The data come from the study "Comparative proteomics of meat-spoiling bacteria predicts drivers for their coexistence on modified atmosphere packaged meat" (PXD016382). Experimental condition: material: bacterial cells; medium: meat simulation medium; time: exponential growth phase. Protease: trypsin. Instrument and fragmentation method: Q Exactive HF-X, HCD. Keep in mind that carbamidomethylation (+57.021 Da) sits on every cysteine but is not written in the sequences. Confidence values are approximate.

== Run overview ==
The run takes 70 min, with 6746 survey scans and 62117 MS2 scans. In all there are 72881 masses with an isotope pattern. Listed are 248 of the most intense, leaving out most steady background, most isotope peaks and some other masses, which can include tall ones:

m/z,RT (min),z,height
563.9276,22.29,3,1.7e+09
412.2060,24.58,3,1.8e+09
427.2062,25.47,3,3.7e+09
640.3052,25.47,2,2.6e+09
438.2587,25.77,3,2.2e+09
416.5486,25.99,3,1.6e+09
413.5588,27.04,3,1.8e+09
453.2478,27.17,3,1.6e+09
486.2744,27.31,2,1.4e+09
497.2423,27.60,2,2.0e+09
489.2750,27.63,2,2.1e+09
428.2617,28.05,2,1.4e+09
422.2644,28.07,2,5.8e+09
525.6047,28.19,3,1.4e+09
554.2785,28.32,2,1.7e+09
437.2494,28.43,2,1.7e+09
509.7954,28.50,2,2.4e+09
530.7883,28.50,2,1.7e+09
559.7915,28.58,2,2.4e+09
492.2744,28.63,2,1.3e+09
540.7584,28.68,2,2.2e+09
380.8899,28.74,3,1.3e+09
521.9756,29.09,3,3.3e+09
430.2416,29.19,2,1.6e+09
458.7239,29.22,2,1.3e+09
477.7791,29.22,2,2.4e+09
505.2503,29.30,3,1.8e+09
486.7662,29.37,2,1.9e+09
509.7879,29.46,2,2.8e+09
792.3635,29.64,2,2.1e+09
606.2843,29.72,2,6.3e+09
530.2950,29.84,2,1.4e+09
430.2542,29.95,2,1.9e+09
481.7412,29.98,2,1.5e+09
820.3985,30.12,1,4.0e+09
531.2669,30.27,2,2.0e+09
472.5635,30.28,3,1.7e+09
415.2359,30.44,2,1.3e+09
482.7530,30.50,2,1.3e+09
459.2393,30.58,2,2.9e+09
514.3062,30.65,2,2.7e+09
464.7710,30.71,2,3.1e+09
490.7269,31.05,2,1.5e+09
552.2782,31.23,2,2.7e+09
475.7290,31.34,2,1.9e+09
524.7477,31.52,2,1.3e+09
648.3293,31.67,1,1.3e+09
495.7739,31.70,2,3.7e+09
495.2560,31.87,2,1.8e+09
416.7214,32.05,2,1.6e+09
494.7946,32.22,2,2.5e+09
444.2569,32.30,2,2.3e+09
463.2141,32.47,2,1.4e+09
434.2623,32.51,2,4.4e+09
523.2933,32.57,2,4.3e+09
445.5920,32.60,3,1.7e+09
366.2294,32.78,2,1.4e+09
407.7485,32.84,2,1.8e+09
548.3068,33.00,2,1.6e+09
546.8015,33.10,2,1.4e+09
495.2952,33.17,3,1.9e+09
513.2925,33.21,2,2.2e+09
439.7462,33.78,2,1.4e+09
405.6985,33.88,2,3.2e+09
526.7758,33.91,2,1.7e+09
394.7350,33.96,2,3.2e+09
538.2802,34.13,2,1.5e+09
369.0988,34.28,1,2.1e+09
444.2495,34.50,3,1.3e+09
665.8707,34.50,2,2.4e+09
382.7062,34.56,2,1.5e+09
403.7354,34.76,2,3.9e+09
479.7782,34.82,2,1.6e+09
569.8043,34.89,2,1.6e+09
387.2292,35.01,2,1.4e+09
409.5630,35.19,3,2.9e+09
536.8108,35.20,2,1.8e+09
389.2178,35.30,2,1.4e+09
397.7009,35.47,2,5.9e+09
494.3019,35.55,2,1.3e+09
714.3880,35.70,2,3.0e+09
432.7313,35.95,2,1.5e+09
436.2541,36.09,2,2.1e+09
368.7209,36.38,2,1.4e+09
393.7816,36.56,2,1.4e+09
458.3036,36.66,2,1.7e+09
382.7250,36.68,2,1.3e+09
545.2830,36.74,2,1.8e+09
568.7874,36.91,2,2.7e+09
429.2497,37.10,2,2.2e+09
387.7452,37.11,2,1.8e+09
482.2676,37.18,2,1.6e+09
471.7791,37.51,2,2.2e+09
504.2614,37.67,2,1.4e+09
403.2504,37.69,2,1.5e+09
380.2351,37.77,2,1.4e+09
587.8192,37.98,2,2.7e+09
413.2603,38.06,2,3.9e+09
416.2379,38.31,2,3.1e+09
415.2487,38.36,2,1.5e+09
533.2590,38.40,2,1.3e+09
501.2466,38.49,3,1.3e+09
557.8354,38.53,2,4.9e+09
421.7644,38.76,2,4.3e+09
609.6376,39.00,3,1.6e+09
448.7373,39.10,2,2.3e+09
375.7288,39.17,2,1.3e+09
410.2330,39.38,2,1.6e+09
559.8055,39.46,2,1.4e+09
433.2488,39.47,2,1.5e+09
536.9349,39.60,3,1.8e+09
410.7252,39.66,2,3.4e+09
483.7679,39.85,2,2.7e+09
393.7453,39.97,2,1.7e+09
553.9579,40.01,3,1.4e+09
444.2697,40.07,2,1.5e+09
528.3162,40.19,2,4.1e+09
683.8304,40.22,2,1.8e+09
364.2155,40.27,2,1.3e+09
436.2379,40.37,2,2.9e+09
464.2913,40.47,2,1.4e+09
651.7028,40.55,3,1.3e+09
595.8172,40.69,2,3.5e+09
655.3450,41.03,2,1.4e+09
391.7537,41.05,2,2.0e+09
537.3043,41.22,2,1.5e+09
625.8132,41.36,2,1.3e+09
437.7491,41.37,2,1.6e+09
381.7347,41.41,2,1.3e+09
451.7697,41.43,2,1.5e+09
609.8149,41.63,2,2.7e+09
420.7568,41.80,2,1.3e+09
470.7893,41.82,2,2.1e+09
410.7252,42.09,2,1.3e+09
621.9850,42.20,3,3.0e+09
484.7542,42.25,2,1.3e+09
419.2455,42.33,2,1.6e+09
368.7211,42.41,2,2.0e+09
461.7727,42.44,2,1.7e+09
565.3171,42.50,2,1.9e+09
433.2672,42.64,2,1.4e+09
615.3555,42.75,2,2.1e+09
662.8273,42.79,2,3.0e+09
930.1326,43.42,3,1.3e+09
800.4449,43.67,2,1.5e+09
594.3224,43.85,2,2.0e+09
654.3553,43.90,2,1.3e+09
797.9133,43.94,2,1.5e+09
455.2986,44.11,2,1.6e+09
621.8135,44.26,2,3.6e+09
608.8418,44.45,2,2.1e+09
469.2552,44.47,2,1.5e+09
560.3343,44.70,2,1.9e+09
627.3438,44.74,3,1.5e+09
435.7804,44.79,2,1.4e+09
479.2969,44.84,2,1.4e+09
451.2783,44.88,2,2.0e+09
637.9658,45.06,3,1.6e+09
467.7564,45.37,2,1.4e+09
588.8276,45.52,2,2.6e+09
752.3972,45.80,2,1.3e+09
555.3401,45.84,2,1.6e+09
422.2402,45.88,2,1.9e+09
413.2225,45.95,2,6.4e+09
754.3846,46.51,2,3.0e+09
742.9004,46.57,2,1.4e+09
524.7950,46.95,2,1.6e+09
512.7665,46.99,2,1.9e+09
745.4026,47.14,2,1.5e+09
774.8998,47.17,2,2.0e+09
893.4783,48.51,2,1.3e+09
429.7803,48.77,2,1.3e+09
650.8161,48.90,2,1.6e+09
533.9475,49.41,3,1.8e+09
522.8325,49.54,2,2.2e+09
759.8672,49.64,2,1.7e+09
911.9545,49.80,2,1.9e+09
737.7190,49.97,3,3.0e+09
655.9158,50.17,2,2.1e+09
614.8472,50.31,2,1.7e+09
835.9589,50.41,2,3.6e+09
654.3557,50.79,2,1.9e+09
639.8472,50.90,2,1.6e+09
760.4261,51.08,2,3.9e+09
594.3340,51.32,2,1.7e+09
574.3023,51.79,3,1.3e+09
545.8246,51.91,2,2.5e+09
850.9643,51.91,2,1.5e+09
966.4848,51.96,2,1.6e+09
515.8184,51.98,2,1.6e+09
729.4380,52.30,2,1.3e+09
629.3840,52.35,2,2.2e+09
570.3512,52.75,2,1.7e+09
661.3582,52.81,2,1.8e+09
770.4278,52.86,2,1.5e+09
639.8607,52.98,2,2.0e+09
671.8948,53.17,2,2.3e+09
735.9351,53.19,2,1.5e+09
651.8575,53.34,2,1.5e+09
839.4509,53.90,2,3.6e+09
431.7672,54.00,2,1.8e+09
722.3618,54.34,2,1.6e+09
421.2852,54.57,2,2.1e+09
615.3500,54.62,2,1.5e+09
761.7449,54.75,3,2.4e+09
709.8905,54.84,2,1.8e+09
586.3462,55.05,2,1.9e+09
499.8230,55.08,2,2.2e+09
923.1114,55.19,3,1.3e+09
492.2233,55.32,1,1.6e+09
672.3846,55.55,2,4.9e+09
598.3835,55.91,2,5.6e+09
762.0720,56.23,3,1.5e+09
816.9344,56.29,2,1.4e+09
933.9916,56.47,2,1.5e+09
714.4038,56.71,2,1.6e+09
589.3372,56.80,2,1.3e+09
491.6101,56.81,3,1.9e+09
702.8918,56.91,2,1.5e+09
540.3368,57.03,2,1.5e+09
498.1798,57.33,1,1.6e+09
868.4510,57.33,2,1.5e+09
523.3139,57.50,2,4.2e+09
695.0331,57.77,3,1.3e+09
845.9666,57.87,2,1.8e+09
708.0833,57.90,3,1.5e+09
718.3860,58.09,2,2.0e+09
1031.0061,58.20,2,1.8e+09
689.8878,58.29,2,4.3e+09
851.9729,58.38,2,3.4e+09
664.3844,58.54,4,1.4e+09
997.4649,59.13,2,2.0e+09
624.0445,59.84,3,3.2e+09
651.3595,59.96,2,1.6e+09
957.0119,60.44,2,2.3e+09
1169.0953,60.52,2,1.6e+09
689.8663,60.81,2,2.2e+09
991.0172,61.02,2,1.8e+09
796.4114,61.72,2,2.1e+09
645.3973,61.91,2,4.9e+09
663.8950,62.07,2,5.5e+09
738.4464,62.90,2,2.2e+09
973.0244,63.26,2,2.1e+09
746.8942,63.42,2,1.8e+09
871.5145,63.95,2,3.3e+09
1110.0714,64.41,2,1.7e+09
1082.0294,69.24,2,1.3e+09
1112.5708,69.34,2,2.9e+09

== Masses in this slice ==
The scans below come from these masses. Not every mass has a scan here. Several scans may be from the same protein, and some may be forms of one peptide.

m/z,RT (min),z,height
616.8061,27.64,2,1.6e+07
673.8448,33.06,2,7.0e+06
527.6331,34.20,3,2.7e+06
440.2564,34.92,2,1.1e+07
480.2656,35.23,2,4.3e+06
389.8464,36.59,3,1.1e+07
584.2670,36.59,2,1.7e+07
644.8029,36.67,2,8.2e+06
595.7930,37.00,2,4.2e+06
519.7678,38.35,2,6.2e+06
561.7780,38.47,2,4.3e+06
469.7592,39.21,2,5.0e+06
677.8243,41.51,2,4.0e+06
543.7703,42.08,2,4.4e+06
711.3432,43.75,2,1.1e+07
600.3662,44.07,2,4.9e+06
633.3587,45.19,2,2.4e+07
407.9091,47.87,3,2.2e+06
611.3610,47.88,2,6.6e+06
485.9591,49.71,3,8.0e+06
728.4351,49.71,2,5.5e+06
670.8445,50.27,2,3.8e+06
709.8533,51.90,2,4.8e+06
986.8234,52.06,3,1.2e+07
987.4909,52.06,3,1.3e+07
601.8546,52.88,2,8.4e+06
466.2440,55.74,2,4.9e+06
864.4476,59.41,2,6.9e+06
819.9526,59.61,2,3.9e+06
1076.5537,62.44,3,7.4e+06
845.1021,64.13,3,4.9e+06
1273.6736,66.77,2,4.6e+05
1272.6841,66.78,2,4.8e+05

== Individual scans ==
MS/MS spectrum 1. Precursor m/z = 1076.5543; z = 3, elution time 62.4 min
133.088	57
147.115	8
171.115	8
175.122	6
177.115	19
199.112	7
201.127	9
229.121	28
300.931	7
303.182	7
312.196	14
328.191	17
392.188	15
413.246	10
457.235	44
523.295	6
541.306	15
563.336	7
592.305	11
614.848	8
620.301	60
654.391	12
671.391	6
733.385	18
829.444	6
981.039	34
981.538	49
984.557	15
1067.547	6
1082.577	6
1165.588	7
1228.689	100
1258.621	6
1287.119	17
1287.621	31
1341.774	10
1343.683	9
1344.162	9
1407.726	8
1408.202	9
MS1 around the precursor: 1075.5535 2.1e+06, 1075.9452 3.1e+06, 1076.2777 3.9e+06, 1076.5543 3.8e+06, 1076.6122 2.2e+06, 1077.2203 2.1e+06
Top hit: TPLTGAIGWTELLNETELNSEQHEFIQR via the M+1 peak (prob. 0.90)
Protein: histidine kinase (CKN69_05535, A0A7Z8G4L7)
Peak assignments:
- y1, 175.122
- y2, 303.182
- y4, 563.336
- y6, 829.444
- y10, 1287.621
- y19++, 1165.588
- y20++, 1258.621
- y21++, 1287.119
- y22++, 1343.683
- y24++, 1407.726
- b2, 199.112
- b3, 312.196
- b4, 413.246
- b6, 541.306
- b7, 654.391
- b6-H2O, 523.295
- a2, 171.115

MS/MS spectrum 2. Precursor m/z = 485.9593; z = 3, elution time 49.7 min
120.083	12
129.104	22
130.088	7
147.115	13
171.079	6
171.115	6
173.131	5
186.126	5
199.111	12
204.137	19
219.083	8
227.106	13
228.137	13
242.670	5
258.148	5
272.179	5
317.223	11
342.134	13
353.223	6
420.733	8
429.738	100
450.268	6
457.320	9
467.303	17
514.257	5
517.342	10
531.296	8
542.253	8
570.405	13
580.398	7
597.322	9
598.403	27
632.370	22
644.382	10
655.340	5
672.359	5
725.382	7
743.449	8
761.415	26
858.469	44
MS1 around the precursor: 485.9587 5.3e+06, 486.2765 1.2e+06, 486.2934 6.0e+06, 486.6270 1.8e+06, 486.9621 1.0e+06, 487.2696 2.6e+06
Top hit: KVGLSIPEDSLLGK (prob. 0.99)
Protein: Cytochrome O ubiquinol oxidase (CKN69_05315, A0A2R8A2B0)
Peak assignments:
- y1, 147.115
- y2, 204.137
- y3, 317.223
- y5, 517.342
- y6, 632.370
- y7, 761.415
- y8, 858.469
- y8++, 429.738
- b6, 598.403
- y1-H2O, 129.104
- y1-NH3, 130.088
- y2-H2O, 186.126
- y8-H2O++, 420.733
- b5-H2O, 467.303
- a6, 570.405
- internal-GL, 171.115
- internal-PE-CO, 199.111
- internal-PE, 227.106
- internal-GLS, 258.148
- internal-PED, 342.134
- internal-PEDSL, 542.253
- internal-PEDSLL, 655.340

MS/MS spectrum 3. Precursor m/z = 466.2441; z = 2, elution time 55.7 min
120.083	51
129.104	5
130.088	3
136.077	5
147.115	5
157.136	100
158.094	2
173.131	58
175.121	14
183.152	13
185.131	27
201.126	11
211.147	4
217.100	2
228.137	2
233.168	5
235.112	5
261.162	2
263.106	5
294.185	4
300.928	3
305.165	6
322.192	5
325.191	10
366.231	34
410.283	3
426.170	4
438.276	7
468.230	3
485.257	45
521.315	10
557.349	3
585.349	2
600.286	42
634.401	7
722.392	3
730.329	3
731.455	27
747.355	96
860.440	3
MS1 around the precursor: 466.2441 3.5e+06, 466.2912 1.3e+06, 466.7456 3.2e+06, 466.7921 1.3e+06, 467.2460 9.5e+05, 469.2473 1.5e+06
Top hit: ALFDYFR (prob. 0.99)
Protein: Aromatic acid exporter family protein (MX635_03485, A0AAW8RAS9)
Peak assignments:
- y1, 175.121
- y2, 322.192
- y3, 485.257
- y4, 600.286
- y5, 747.355
- y6, 860.440
- b2, 185.131
- y1-NH3, 158.094
- y2-NH3, 305.165
- y3-NH3, 468.230
- y5-NH3, 730.329
- a2, 157.136
- internal-LF-CO, 233.168
- internal-FD-CO, 235.112
- internal-LF, 261.162
- internal-FD, 263.106
- internal-FDY, 426.170
- Imm-F, 120.083
- Imm-Y, 136.077

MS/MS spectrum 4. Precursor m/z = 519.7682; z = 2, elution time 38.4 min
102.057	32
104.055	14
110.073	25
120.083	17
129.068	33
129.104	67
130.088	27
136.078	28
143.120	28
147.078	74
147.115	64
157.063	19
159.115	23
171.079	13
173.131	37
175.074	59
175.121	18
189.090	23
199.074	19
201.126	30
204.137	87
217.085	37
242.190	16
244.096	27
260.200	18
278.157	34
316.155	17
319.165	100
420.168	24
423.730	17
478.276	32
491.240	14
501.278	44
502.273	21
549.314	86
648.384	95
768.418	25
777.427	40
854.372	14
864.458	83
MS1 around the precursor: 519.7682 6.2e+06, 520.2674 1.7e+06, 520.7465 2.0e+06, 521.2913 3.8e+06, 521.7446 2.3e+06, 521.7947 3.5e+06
Top hit: SSSEVASIMK (prob. 0.99)
Protein: Glycosyl hydrolase family 8 (CKN69_04595, A0A7Z8D0F1)
Peak assignments:
- y1, 147.115
- y2, 278.157
- y4, 478.276
- y5, 549.314
- y6, 648.384
- y7, 777.427
- y8, 864.458
- b2, 175.074
- y1-H2O, 129.104
- y1-NH3, 130.088
- y8-H2O++, 423.730
- b2-H2O, 157.063
- b3-H2O, 244.096
- a2, 147.078
- internal-SI-CO, 173.131
- internal-SE-CO, 189.090
- internal-SE-H2O, 199.074
- internal-SI, 201.126
- internal-SE, 217.085
- internal-SEV, 316.155
- Imm-E, 102.057
- Imm-M, 104.055

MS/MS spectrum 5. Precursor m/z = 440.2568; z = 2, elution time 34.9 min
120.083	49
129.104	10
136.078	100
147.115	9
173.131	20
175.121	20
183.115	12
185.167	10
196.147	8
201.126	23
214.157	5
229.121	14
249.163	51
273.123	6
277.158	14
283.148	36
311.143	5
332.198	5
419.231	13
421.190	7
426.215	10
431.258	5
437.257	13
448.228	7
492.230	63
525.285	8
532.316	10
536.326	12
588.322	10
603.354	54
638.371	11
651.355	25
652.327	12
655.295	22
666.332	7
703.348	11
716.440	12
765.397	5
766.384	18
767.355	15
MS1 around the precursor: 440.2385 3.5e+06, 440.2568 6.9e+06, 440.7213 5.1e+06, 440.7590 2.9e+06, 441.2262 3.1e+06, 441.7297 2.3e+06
Top hit: YLALSGQK (prob. 0.99)
Protein: Glycosyl hydrolase family 8 (CKN69_04595, A0A7Z8D0F1)
Peak assignments:
- y1, 147.115
- y3, 332.198
- y4, 419.231
- y5, 532.316
- y6, 603.354
- y7, 716.440
- b2, 277.158
- y1-H2O, 129.104
- a2, 249.163
- internal-SGQ, 273.123
- Imm-Y, 136.078

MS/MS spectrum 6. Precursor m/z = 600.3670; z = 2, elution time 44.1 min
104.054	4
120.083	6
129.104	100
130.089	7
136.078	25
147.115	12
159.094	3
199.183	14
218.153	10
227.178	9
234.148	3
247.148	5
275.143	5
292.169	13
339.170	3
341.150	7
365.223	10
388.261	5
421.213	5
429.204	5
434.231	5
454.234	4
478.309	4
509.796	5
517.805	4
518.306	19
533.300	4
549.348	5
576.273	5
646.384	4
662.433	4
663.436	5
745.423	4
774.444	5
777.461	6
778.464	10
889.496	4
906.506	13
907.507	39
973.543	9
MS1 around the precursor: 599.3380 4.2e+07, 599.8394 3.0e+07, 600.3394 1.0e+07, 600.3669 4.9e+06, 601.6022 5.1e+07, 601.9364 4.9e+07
Top hit: LLAQQIVAESK (prob. 0.90)
Protein: histidine kinase (CKN69_05535, A0A7Z8G4L7)
Peak assignments:
- y1, 147.115
- y2, 234.148
- y4, 434.231
- y5, 533.300
- y6, 646.384
- y7, 774.444
- y9, 973.543
- b2, 227.178
- y1-H2O, 129.104
- y1-NH3, 130.089
- a2, 199.183
Looks chimeric with: YKEDIALFAK (2+, m/z 599.34): y2 218.153, b2 292.169, y3 365.223, b3 421.213, y4 478.309, y5 549.348, y6 662.433, y7 777.461, y8 906.506

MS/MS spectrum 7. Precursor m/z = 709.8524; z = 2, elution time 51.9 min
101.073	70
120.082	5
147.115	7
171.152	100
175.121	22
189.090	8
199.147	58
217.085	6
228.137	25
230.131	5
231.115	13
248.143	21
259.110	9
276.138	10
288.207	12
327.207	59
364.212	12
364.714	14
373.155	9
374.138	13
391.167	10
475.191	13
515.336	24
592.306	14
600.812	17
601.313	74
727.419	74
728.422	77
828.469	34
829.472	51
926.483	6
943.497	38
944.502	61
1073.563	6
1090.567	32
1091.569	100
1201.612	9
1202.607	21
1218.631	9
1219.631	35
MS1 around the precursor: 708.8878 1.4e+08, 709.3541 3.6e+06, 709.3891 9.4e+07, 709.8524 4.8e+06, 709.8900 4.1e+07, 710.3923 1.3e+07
Top hit: no confident match

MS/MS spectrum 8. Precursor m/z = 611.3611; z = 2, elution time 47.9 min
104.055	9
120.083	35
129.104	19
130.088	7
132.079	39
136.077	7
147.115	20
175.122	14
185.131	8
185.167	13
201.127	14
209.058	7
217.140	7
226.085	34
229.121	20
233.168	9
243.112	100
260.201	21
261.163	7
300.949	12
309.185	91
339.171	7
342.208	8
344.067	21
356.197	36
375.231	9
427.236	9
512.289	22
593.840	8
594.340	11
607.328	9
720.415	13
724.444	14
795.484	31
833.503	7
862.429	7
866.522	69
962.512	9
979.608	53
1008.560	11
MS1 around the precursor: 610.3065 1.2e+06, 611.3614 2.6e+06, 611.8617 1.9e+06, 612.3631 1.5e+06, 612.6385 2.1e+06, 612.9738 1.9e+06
Top hit: NQLAALVHDIK (prob. 0.99)
Protein: histidine kinase (CKN69_05535, A0A7Z8G4L7)
Peak assignments:
- y1, 147.115
- y2, 260.201
- y3, 375.231
- y4, 512.289
- y6, 724.444
- y7, 795.484
- y8, 866.522
- y9, 979.608
- b2, 243.112
- b3, 356.197
- b4, 427.236
- b9, 962.512
- y1-H2O, 129.104
- y1-NH3, 130.088
- b2-NH3, 226.085
- b3-NH3, 339.171
- internal-LA, 185.131
- internal-DI-CO, 201.127
- internal-DI, 229.121

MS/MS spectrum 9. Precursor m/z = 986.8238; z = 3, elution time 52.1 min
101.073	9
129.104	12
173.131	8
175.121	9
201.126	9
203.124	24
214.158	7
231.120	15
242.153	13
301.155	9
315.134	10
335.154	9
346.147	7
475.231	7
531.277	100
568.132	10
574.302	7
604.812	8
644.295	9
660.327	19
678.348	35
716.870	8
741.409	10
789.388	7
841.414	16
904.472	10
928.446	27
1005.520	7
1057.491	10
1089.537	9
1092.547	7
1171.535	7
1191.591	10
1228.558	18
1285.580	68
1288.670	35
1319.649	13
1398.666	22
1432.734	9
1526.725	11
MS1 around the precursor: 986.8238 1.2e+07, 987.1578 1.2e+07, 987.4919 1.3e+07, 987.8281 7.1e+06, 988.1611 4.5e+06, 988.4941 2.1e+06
Top hit: MVDGKPIYTGEQIQIGGNESYFPVCR (prob. 0.99)
Protein: Thymidine kinase (tdk, A0A2R7ZYL2)
Peak assignments:
- y1, 175.121
- y2, 335.154
- y4, 531.277
- y5, 678.348
- y6, 841.414
- y7, 928.446
- y8, 1057.491
- y9, 1171.535
- y10, 1228.558
- y11, 1285.580
- y12, 1398.666
- y13, 1526.725
- b2, 231.120
- b3, 346.147
- b7, 741.409
- b8, 904.472
- b9, 1005.520
- b11, 1191.591
- b12, 1319.649
- b12++, 660.327
- b13, 1432.734
- b13++, 716.870
- a2, 203.124
- internal-QI-CO, 214.158
- internal-QI, 242.153
- internal-DGK, 301.155
- internal-GEQ, 315.134
- Imm-Q, 101.073

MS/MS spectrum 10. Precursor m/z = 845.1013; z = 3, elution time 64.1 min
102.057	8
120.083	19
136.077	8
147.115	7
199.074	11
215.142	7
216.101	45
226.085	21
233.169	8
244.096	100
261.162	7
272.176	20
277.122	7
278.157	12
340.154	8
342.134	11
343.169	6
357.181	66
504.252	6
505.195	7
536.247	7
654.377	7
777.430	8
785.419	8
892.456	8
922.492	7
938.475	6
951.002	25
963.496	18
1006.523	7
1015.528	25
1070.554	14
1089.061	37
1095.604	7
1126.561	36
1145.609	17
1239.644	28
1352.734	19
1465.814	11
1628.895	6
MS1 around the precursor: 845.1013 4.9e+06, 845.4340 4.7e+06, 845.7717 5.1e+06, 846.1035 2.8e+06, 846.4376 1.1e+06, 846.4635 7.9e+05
Top hit: NELFEGSQYLLIYADKIEEMK (prob. 0.99)
Protein: Thymidine kinase (tdk, A0A2R7ZYL2)
Peak assignments:
- y1, 147.115
- y2, 278.157
- y4, 536.247
- y6, 777.430
- y7, 892.456
- y8, 963.496
- y9, 1126.561
- y10, 1239.644
- y11, 1352.734
- y12, 1465.814
- y13, 1628.895
- y15++, 922.492
- y16++, 951.002
- y17++, 1015.528
- y18++, 1089.061
- y19++, 1145.609
- b2, 244.096
- b3, 357.181
- b4, 504.252
- y17-H2O++, 1006.523
- b2-H2O, 226.085
- b3-NH3, 340.154
- a2, 216.101
- internal-LF-CO, 233.169
- internal-LF, 261.162
- internal-FE, 277.122
- Imm-E, 102.057
- Imm-F, 120.083
- Imm-Y, 136.077

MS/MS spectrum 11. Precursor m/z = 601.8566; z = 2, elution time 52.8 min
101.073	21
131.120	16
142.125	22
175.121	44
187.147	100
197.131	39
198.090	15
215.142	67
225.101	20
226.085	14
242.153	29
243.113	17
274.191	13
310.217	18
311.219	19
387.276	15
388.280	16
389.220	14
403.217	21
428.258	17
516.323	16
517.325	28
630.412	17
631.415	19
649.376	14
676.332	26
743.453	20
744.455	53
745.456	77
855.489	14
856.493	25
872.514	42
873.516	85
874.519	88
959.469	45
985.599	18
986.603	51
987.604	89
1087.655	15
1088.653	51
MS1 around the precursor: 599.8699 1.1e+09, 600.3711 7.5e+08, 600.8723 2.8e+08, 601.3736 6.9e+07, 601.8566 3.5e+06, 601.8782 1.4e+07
Top hit: QALLQFIQNK (prob. 0.60); or something unlisted (prob. 0.40)
Protein: Glycosyl hydrolase family 8 (CKN69_04595, A0A7Z8D0F1), if the peptide is right
Peak assignments:
- y3, 389.220
- y5, 649.376
- a1, 101.073

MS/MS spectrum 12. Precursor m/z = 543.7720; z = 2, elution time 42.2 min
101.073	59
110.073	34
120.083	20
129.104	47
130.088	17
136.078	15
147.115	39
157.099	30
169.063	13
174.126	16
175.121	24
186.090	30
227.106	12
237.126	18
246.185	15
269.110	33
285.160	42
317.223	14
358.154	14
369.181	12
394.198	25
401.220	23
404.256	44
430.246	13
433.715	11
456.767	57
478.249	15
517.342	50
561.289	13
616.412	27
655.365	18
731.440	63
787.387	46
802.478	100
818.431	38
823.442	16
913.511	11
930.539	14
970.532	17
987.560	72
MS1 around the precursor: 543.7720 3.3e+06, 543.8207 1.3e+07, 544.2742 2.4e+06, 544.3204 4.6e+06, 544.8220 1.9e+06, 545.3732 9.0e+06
Top hit: MHYGYFIR (prob. 0.80); or something unlisted (prob. 0.20)
Protein: Cytochrome O ubiquinol oxidase (CKN69_05315, A0A2R8A2B0), if the peptide is right
Peak assignments:
- y1, 175.121
- y5, 655.365
- y6, 818.431
- y7++, 478.249
- b2, 269.110
- Imm-H, 110.073
- Imm-F, 120.083
- Imm-Y, 136.078
Looks chimeric with: VGQADVLSAVK (2+, m/z 543.82): y1 147.115, b2 157.099, y2 246.185, b3 285.160, y3 317.223, y4 404.256, y5 517.342, y6 616.412, y7 731.440, y8 802.478, y9 930.539, y10 987.560

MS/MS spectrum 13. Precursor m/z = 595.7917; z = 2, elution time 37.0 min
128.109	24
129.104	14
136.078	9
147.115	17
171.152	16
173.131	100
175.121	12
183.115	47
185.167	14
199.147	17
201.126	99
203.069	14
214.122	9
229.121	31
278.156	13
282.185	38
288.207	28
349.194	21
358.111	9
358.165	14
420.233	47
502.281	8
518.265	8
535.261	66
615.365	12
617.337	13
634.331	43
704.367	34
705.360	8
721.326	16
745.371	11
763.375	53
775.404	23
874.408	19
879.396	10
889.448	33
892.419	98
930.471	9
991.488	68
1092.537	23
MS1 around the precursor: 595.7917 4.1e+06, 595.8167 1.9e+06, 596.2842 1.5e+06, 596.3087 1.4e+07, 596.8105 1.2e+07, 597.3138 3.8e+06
Top hit: SDVNASVDDLR (prob. 0.90)
Protein: Glycosyl hydrolase family 8 (CKN69_04595, A0A7Z8D0F1)
Peak assignments:
- y1, 175.121
- y2, 288.207
- y4, 518.265
- y5, 617.337
- y6, 704.367
- y7, 775.404
- y8, 889.448
- b2, 203.069

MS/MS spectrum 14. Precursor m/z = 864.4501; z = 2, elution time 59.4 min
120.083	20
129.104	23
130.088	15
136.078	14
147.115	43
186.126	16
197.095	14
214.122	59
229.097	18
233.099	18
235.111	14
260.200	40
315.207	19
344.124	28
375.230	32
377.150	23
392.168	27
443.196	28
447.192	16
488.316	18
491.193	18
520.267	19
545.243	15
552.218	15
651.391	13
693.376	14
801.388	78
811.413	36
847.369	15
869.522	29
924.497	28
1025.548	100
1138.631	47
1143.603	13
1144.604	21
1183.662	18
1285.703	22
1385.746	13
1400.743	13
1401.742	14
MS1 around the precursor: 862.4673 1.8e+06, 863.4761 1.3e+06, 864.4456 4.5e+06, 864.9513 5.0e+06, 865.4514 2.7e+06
Top hit: VNNDFITLCYIDLK (prob. 0.99)
Protein: Glycosyl hydrolase family 8 (CKN69_04595, A0A7Z8D0F1)
Peak assignments:
- y1, 147.115
- y2, 260.200
- y3, 375.230
- y4, 488.316
- y6, 811.413
- y7, 924.497
- y8, 1025.548
- y9, 1138.631
- y10, 1285.703
- y11, 1400.743
- b2, 214.122
- b4, 443.196
- y1-H2O, 129.104
- y1-NH3, 130.088
- b2-NH3, 197.095
- a2, 186.126
- internal-NN, 229.097
- internal-NND, 344.124
- internal-NDF, 377.150
- internal-NNDF, 491.193
- internal-CYID, 552.218
- Imm-F, 120.083
- Imm-Y, 136.078
- y11 iso1, 1401.742

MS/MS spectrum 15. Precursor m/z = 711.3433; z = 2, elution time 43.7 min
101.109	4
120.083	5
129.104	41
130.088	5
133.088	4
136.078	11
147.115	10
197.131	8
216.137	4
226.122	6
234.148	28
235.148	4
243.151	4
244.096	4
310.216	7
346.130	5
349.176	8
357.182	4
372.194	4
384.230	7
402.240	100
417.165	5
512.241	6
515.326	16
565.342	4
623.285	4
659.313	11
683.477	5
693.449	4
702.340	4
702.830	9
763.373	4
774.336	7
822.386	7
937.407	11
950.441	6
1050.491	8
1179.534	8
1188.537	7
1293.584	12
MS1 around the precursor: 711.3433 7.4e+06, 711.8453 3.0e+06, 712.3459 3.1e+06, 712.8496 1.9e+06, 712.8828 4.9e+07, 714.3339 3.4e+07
Top hit: KNELYDFYDSK (prob. 0.99)
Protein: Glycosyl hydrolase family 8 (CKN69_04595, A0A7Z8D0F1)
Peak assignments:
- y1, 147.115
- y2, 234.148
- y3, 349.176
- y4, 512.241
- y5, 659.313
- y6, 774.336
- y7, 937.407
- y8, 1050.491
- y9, 1179.534
- y10, 1293.584
- b2, 243.151
- b3, 372.194
- b6, 763.373
- b9, 1188.537
- y1-H2O, 129.104
- y1-NH3, 130.088
- y2-H2O, 216.137
- b2-NH3, 226.122
- a1, 101.109
- precursor-H2O++, 702.340
- precursor-NH3++, 702.830
- internal-NE, 244.096
- internal-NEL, 357.182
- Imm-F, 120.083
- Imm-Y, 136.078

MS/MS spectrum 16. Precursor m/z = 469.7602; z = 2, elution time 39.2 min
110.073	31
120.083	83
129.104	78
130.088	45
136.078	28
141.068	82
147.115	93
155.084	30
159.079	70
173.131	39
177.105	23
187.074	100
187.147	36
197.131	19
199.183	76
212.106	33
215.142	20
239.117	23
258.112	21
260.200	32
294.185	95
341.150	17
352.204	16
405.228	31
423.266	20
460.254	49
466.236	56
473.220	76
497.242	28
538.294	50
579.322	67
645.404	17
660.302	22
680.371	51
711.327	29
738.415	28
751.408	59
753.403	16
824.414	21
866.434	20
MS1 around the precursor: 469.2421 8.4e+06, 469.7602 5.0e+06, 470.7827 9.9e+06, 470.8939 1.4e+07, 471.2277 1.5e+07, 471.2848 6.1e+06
Top hit: QASIDYLK via the M+1 peak (prob. 0.99)
Protein: Glycosyl hydrolase family 8 (CKN69_04595, A0A7Z8D0F1)
Peak assignments:
- y1, 147.115
- y2, 260.200
- y3, 423.266
- y4, 538.294
- y6, 738.415
- y7++, 405.228
- y1-H2O, 129.104
- y1-NH3, 130.088
- b5-H2O, 497.242
- b6-H2O, 660.302
- precursor-H2O++, 460.254
- Imm-Y, 136.078

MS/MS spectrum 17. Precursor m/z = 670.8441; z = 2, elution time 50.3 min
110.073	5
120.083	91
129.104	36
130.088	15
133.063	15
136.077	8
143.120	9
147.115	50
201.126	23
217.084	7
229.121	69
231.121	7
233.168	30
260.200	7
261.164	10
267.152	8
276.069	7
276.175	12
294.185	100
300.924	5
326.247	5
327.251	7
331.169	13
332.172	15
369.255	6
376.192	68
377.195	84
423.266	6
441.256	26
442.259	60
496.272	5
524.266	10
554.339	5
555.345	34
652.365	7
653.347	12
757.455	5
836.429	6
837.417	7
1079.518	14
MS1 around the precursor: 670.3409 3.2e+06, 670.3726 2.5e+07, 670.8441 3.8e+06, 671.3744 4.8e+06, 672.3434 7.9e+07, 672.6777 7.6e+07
Top hit: LFDQSYYYIK via the M+1 peak (prob. 0.99)
Protein: Aromatic acid exporter family protein (MX635_03485, A0AAW8RAS9)
Peak assignments:
- y1, 147.115
- y2, 260.200
- y3, 423.266
- y6, 836.429
- y8, 1079.518
- b2, 261.164
- b3, 376.192
- y1-H2O, 129.104
- y1-NH3, 130.088
- a2, 233.168
- Imm-F, 120.083
- Imm-Y, 136.077

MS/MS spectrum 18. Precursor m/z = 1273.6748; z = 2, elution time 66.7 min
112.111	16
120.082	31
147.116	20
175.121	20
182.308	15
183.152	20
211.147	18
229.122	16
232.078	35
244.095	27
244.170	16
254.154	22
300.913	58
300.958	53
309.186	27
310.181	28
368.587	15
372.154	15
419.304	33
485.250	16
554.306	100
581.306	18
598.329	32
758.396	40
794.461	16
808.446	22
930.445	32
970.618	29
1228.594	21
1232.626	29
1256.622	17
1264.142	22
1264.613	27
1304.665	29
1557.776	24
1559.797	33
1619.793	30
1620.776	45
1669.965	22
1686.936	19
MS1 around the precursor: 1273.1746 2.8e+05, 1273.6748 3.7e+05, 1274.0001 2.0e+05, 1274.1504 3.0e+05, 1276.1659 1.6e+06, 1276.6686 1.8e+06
Top hit: LLENQLTILENGYLGDGFPFYK via the M+2 peak (prob. 0.70); or LLENQLTILEN[Deamidated]GYLGDGFPFYK via the M+1 peak (prob. 0.20)
Deamidation and a 13C precursor both add about 1 Da.
Protein: Glycosyl hydrolase family 8 (CKN69_04595, A0A7Z8D0F1)
Peak assignments (best match):
- y1, 147.116
- y2, 310.181
- y4, 554.306
- y6, 758.396
- y8, 930.445
- y14, 1619.793
- b5, 598.329
- b5-NH3, 581.306
- b7-H2O, 794.461
- precursor-NH3++, 1264.142
- Imm-F, 120.082

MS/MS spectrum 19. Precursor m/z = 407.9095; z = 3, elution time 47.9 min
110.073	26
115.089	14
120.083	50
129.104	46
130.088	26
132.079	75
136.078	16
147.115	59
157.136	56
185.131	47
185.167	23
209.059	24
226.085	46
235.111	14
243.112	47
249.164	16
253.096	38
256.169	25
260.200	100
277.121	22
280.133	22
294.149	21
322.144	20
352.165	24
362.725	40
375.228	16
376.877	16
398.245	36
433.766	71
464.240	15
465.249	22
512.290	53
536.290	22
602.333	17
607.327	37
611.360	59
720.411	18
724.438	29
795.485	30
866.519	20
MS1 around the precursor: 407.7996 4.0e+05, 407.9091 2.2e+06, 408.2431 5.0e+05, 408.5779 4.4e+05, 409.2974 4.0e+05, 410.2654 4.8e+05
Same neutral mass as scan 8, in a different charge state and at about the same time. The peaks in common include that scan's b2, y1, y2, y3, y4, y6, y7 and y8.
Top hit: NQLAALVHDIK (prob. 0.99)
Protein: histidine kinase (CKN69_05535, A0A7Z8G4L7)
Peak assignments:
- y1, 147.115
- y2, 260.200
- y3, 375.228
- y4, 512.290
- y6, 724.438
- y6++, 362.725
- y7, 795.485
- y7++, 398.245
- y8, 866.519
- y8++, 433.766
- b2, 243.112
- b6, 611.360
- y1-H2O, 129.104
- y1-NH3, 130.088
- b2-NH3, 226.085
- internal-LA-CO, 157.136
- internal-LA, 185.131
- internal-HD, 253.096
- internal-LAA, 256.169
- internal-VHD, 352.165
- internal-LVHD, 465.249
- Imm-H, 110.073

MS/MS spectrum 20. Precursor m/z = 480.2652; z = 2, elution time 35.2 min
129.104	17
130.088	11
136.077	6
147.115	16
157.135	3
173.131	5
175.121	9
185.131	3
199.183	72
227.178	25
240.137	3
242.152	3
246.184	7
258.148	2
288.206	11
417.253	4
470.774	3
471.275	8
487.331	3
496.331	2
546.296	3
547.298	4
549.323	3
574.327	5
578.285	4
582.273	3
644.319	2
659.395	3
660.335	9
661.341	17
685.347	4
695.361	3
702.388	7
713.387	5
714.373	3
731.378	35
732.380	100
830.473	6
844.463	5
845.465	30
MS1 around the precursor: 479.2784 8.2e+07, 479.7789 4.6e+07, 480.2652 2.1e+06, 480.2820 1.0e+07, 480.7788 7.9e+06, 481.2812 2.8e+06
Top hit: GSLQNALEK (prob. 0.90)
Protein: histidine kinase (CKN69_05535, A0A7Z8G4L7)
Peak assignments:
- y1, 147.115
- y5, 574.327
- y6, 702.388
- b3, 258.148
- y1-NH3, 130.088
- y6-NH3, 685.347
- b3-H2O, 240.137

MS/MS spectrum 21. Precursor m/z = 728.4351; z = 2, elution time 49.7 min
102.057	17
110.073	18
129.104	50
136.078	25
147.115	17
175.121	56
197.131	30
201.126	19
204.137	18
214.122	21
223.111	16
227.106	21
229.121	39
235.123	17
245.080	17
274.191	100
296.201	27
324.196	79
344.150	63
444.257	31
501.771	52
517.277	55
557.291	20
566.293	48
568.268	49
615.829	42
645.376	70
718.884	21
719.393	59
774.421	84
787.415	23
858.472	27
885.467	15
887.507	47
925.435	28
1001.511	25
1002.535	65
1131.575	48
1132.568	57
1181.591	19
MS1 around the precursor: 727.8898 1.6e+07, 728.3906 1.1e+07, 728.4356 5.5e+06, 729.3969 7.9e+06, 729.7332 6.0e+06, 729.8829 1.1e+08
The same neutral mass as scan 2, at another charge and at about the same time. The peaks in common include scan 2's y1, y2 and y8.
Top hit: KVGLSIPEDSLLGK (prob. 0.60); or something unlisted (prob. 0.40)
Protein: Cytochrome O ubiquinol oxidase (CKN69_05315, A0A2R8A2B0), if the peptide is right
Peak assignments:
- y1, 147.115
- y2, 204.137
- y8, 858.472

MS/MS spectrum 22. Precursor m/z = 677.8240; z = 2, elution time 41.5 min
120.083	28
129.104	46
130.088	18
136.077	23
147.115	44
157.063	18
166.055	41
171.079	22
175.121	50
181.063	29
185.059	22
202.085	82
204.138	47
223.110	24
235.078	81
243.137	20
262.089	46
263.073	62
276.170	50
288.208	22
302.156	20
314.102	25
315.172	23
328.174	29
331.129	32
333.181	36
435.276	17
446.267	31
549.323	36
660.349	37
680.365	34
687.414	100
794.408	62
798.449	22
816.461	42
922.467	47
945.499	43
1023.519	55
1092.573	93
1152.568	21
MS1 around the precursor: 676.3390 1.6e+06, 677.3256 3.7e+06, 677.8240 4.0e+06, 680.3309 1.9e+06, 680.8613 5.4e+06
Top hit: SNETQNMNFIR via the M+1 peak (prob. 0.99)
Protein: histidine kinase (CKN69_05535, A0A7Z8G4L7)
Peak assignments:
- y1, 175.121
- y2, 288.208
- y3, 435.276
- y4, 549.323
- y5, 680.365
- y6, 794.408
- y7, 922.467
- y8, 1023.519
- y9, 1152.568
- b2, 202.085
- b3, 331.129
- b2-NH3, 185.059
- b3-NH3, 314.102
- Imm-F, 120.083

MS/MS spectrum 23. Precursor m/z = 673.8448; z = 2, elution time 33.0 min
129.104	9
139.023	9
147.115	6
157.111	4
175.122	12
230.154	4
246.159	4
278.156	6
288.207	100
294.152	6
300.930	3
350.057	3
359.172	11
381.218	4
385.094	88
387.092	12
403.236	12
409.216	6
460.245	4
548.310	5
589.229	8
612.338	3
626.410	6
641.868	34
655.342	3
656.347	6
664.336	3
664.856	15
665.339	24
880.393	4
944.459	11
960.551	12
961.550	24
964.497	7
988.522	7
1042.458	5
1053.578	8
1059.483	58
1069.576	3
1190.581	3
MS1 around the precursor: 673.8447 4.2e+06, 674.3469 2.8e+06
Relative to scan 13, this peptide measures about 156.11 Da heavier. Shared peaks include scan 13's y1 and y2. Shifted by that mass: scan 13's b2 to 359.172 (b3 here).
Top hit: RSDVNASVDDLR (prob. 0.90)
Protein: Glycosyl hydrolase family 8 (CKN69_04595, A0A7Z8D0F1)
Peak assignments:
- y1, 175.122
- y2, 288.207
- y3, 403.236
- y9, 988.522
- y11, 1190.581
- b3, 359.172
- b9, 944.459
- b10, 1059.483
- y1-H2O, 157.111
- b10-NH3, 1042.458
- precursor-NH3++, 665.339

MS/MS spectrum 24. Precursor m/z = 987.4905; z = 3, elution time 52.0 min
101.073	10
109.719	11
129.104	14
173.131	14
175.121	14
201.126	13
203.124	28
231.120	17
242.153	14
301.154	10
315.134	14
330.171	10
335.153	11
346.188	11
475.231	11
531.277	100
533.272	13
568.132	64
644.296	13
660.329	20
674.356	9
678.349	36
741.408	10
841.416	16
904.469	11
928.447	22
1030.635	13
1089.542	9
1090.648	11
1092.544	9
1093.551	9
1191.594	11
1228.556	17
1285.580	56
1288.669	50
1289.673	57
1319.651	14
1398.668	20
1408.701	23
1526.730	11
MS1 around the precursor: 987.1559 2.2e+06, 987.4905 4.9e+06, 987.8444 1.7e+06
Top hit: MVDGKPIYTGEQIQIGGNESYFPVCR via the M+2 peak (prob. 0.99)
Protein: Thymidine kinase (tdk, A0A2R7ZYL2)
Peak assignments:
- y1, 175.121
- y2, 335.153
- y4, 531.277
- y5, 678.349
- y6, 841.416
- y7, 928.447
- y10, 1228.556
- y11, 1285.580
- y12, 1398.668
- y13, 1526.730
- b2, 231.120
- b7, 741.408
- b8, 904.469
- b11, 1191.594
- b12, 1319.651
- b12++, 660.329
- a2, 203.124
- internal-QI, 242.153
- internal-DGK, 301.154
- internal-GEQ, 315.134
- Imm-Q, 101.073

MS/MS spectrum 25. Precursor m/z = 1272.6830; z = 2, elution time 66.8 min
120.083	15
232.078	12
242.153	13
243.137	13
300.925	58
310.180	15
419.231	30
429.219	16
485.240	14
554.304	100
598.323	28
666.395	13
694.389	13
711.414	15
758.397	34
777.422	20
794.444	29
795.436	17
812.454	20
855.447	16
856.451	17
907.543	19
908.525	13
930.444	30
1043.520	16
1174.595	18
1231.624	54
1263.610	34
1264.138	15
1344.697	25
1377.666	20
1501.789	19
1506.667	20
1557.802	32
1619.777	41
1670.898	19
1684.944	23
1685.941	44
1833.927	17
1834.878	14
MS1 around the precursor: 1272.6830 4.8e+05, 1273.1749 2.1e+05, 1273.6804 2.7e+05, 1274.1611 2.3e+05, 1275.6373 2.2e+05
Top hit: LLENQLTILENGYLGDGFPFYK (prob. 0.90)
Protein: Glycosyl hydrolase family 8 (CKN69_04595, A0A7Z8D0F1)
Peak assignments:
- y2, 310.180
- y4, 554.304
- y6, 758.397
- y8, 930.444
- y9, 1043.520
- y11, 1263.610
- y12, 1377.666
- y13, 1506.667
- y14, 1619.777
- y16, 1833.927
- b5, 598.323
- b6, 711.414
- b7, 812.454
- b13, 1501.789
- b6-NH3, 694.389
- b7-H2O, 794.444
- b7-NH3, 795.436
- b8-H2O, 907.543
- b8-NH3, 908.525
- precursor-NH3++, 1264.138
- internal-QL, 242.153
- internal-LE, 243.137
- internal-LENQ, 485.240
- Imm-F, 120.083

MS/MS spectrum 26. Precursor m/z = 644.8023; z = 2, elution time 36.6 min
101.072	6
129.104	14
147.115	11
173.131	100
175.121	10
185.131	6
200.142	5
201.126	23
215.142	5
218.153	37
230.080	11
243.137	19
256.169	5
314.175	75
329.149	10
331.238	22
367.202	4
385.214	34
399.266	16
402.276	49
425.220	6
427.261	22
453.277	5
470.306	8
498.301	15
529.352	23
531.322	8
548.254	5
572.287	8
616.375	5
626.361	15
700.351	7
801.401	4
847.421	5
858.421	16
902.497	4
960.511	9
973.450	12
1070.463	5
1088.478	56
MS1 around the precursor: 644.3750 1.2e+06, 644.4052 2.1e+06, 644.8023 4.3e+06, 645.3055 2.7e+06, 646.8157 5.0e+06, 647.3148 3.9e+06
Top hit: TVDDGTQFSYR (prob. 0.99)
Protein: Glycosyl hydrolase family 8 (CKN69_04595, A0A7Z8D0F1)
Peak assignments:
- y1, 175.121
- y3, 425.220
- y4, 572.287
- y5, 700.351
- y6, 801.401
- y7, 858.421
- y8, 973.450
- y9, 1088.478
- b2, 201.126
- y9-H2O, 1070.463
- a2, 173.131
- Imm-Q, 101.072

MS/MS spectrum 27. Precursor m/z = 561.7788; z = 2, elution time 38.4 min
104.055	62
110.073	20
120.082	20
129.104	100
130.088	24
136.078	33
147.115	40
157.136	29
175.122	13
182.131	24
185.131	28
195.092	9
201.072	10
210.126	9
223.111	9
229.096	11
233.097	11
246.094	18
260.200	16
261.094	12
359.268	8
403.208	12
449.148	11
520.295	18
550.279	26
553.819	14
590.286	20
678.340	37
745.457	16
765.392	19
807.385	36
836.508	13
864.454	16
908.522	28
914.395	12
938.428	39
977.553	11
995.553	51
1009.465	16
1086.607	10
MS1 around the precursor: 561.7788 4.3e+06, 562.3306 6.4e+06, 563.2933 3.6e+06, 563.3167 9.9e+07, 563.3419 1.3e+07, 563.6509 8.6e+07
Top hit: LAMEQFNNR (prob. 0.99)
Protein: Aromatic acid exporter family protein (MX635_03485, A0AAW8RAS9)
Peak assignments:
- y1, 175.122
- y3, 403.208
- y4, 550.279
- y5, 678.340
- y6, 807.385
- y7, 938.428
- y8, 1009.465
- b2, 185.131
- a2, 157.136
- Imm-M, 104.055
- Imm-F, 120.082
Looks chimeric with: KSYGSLEVLK (2+, m/z 562.33): y1 147.115, y2 260.200, y3 359.268, y7 745.457, b7 765.392, b8 864.454, y8 908.522, y9 995.553

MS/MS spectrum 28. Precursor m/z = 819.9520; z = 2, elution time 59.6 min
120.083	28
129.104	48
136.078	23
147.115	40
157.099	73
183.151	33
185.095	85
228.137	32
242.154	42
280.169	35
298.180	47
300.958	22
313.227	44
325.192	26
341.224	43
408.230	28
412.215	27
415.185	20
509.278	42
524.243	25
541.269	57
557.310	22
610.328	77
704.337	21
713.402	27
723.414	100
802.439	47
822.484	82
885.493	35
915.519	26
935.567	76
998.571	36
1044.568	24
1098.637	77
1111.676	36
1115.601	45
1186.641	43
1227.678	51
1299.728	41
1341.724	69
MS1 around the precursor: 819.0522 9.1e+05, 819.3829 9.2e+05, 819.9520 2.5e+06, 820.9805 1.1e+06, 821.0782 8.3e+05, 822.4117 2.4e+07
Top hit: SPLNEYLVLTTNFK (prob. 0.99)
Protein: histidine kinase (CKN69_05535, A0A7Z8G4L7)
Peak assignments:
- y1, 147.115
- y3, 408.230
- y4, 509.278
- y5, 610.328
- y6, 723.414
- y7, 822.484
- y8, 935.567
- y9, 1098.637
- y10, 1227.678
- y11, 1341.724
- b2, 185.095
- b3, 298.180
- b5, 541.269
- b6, 704.337
- y1-H2O, 129.104
- b3-H2O, 280.169
- b5-NH3, 524.243
- a2, 157.099
- internal-LN, 228.137
- internal-PLN, 325.192
- Imm-F, 120.083
- Imm-Y, 136.078
Looks chimeric with: LAGVLAAELGEDVALAK (2+, m/z 820.48): b3 242.154, b4 341.224, y8 802.439, y10 1044.568, y12 1186.641, y13 1299.728

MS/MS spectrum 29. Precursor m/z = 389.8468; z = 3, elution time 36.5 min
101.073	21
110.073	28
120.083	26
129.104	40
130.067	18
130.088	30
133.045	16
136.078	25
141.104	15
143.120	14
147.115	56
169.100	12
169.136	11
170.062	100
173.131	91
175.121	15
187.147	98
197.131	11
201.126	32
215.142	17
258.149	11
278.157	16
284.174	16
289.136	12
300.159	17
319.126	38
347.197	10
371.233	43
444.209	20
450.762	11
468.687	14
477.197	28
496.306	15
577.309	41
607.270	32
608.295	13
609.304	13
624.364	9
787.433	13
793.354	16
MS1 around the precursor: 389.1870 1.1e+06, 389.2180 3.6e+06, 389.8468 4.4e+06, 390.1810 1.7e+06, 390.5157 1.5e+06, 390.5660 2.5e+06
Top hit: TICWYCHK (prob. 0.99)
Protein: Thymidine kinase (tdk, A0A2R7ZYL2)
Peak assignments:
- y1, 147.115
- y2, 284.174
- y3, 444.209
- y4, 607.270
- y5, 793.354
- y6++, 477.197
- b2, 215.142
- y1-H2O, 129.104
- y1-NH3, 130.088
- y6-NH3++, 468.687
- b2-H2O, 197.131
- a2, 187.147
- Imm-H, 110.073
- Imm-C(cam), 133.045
- Imm-Y, 136.078

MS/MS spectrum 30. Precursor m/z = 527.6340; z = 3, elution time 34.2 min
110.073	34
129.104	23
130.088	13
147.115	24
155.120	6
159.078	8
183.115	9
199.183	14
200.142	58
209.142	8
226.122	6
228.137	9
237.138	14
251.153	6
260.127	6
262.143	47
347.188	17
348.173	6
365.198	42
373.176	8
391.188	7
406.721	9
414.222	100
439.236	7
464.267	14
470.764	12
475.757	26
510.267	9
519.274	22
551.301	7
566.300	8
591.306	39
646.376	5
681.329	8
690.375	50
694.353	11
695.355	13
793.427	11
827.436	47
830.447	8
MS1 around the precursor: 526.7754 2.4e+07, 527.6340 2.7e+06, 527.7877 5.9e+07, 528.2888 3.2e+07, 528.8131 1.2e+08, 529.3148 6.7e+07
Top hit: none found

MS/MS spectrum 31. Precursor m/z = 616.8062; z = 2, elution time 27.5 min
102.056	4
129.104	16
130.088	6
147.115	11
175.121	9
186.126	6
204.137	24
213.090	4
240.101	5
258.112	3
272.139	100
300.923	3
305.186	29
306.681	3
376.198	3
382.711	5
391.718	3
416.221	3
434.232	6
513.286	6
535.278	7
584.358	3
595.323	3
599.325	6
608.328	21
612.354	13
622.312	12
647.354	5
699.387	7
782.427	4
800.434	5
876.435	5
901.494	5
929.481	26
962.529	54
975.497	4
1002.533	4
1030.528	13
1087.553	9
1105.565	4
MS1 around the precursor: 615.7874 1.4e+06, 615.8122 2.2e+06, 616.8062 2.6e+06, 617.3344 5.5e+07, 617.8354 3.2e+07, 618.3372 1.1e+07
Top hit: EQVNDGTLSNR (prob. 0.90)
Protein: Glycosyl hydrolase family 8 (CKN69_04595, A0A7Z8D0F1)
Peak assignments:
- y1, 175.121
- y3, 376.198
- y6, 647.354
- y8, 876.435
- y9, 975.497
- b2, 258.112
- y2-NH3, 272.139
- b2-H2O, 240.101
- a1, 102.056
- internal-TLSN, 416.221

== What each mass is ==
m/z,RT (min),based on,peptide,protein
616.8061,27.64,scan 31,EQVNDGTLSNR,Glycosyl hydrolase family 8 (A0A7Z8D0F1)
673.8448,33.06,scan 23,RSDVNASVDDLR,Glycosyl hydrolase family 8 (A0A7Z8D0F1)
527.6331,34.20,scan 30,unknown,-
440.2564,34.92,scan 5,YLALSGQK,Glycosyl hydrolase family 8 (A0A7Z8D0F1)
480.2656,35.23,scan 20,GSLQNALEK,histidine kinase (A0A7Z8G4L7)
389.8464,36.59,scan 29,TICWYCHK,tdk
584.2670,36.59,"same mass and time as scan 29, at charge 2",TICWYCHK,tdk
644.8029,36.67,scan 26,TVDDGTQFSYR,Glycosyl hydrolase family 8 (A0A7Z8D0F1)
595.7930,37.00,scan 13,SDVNASVDDLR,Glycosyl hydrolase family 8 (A0A7Z8D0F1)
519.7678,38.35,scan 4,SSSEVASIMK,Glycosyl hydrolase family 8 (A0A7Z8D0F1)
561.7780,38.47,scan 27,LAMEQFNNR,Aromatic acid exporter family protein (A0AAW8RAS9)
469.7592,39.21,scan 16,QASIDYLK via the M+1 peak,Glycosyl hydrolase family 8 (A0A7Z8D0F1)
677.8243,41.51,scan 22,SNETQNMNFIR via the M+1 peak,histidine kinase (A0A7Z8G4L7)
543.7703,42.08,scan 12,MHYGYFIR (uncertain),"Cytochrome O ubiquinol oxidase (A0A2R8A2B0), if the peptide is right"
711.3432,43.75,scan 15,KNELYDFYDSK,Glycosyl hydrolase family 8 (A0A7Z8D0F1)
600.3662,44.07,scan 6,LLAQQIVAESK,histidine kinase (A0A7Z8G4L7)
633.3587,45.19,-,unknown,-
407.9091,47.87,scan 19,NQLAALVHDIK,histidine kinase (A0A7Z8G4L7)
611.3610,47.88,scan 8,NQLAALVHDIK,histidine kinase (A0A7Z8G4L7)
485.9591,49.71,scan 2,KVGLSIPEDSLLGK,Cytochrome O ubiquinol oxidase (A0A2R8A2B0)
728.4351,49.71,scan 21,KVGLSIPEDSLLGK (uncertain),"Cytochrome O ubiquinol oxidase (A0A2R8A2B0), if the peptide is right"
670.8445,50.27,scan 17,LFDQSYYYIK via the M+1 peak,Aromatic acid exporter family protein (A0AAW8RAS9)
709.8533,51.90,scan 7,unknown,-
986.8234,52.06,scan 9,MVDGKPIYTGEQIQIGGNESYFPVCR,tdk
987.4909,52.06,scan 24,MVDGKPIYTGEQIQIGGNESYFPVCR via the M+2 peak,tdk
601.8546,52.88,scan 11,QALLQFIQNK (uncertain),"Glycosyl hydrolase family 8 (A0A7Z8D0F1), if the peptide is right"
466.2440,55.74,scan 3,ALFDYFR,Aromatic acid exporter family protein (A0AAW8RAS9)
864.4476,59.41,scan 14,VNNDFITLCYIDLK,Glycosyl hydrolase family 8 (A0A7Z8D0F1)
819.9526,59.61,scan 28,SPLNEYLVLTTNFK,histidine kinase (A0A7Z8G4L7)
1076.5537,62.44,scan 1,TPLTGAIGWTELLNETELNSEQHEFIQR via the M+1 peak,histidine kinase (A0A7Z8G4L7)
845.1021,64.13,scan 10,NELFEGSQYLLIYADKIEEMK,tdk
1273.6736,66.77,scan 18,LLENQLTILENGYLGDGFPFYK via the M+2 peak (uncertain),Glycosyl hydrolase family 8 (A0A7Z8D0F1)
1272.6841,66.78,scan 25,LLENQLTILENGYLGDGFPFYK,Glycosyl hydrolase family 8 (A0A7Z8D0F1)

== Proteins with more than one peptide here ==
- Scans 1, 6, 8, 19, 20, 22 and 28: 6 peptides of histidine kinase (CKN69_05535, A0A7Z8G4L7). These scans cover residues 31-41, 48-61, 81-91, 191-199 and 209-247 of its 426 residues.
- Scans 3, 17 and 27: 3 peptides of Aromatic acid exporter family protein (MX635_03485, A0AAW8RAS9). These scans cover residues 196-214 and 272-278 of its 326 residues.
- Scans 4, 5, 13, 14, 15, 16, 18, 23, 25, 26 and 31: 10 peptides of Glycosyl hydrolase family 8 (CKN69_04595, A0A7Z8D0F1). These scans cover residues 37-46, 112-119, 132-142, 150-161, 196-206, 209-222, 234-255 and 291-309 of its 387 residues. Scan 11 may belong here too.
- Scans 9, 10, 24 and 29: 3 peptides of Thymidine kinase (tdk, A0A2R7ZYL2). These scans cover residues 120-148 and 156-181 of its 190 residues.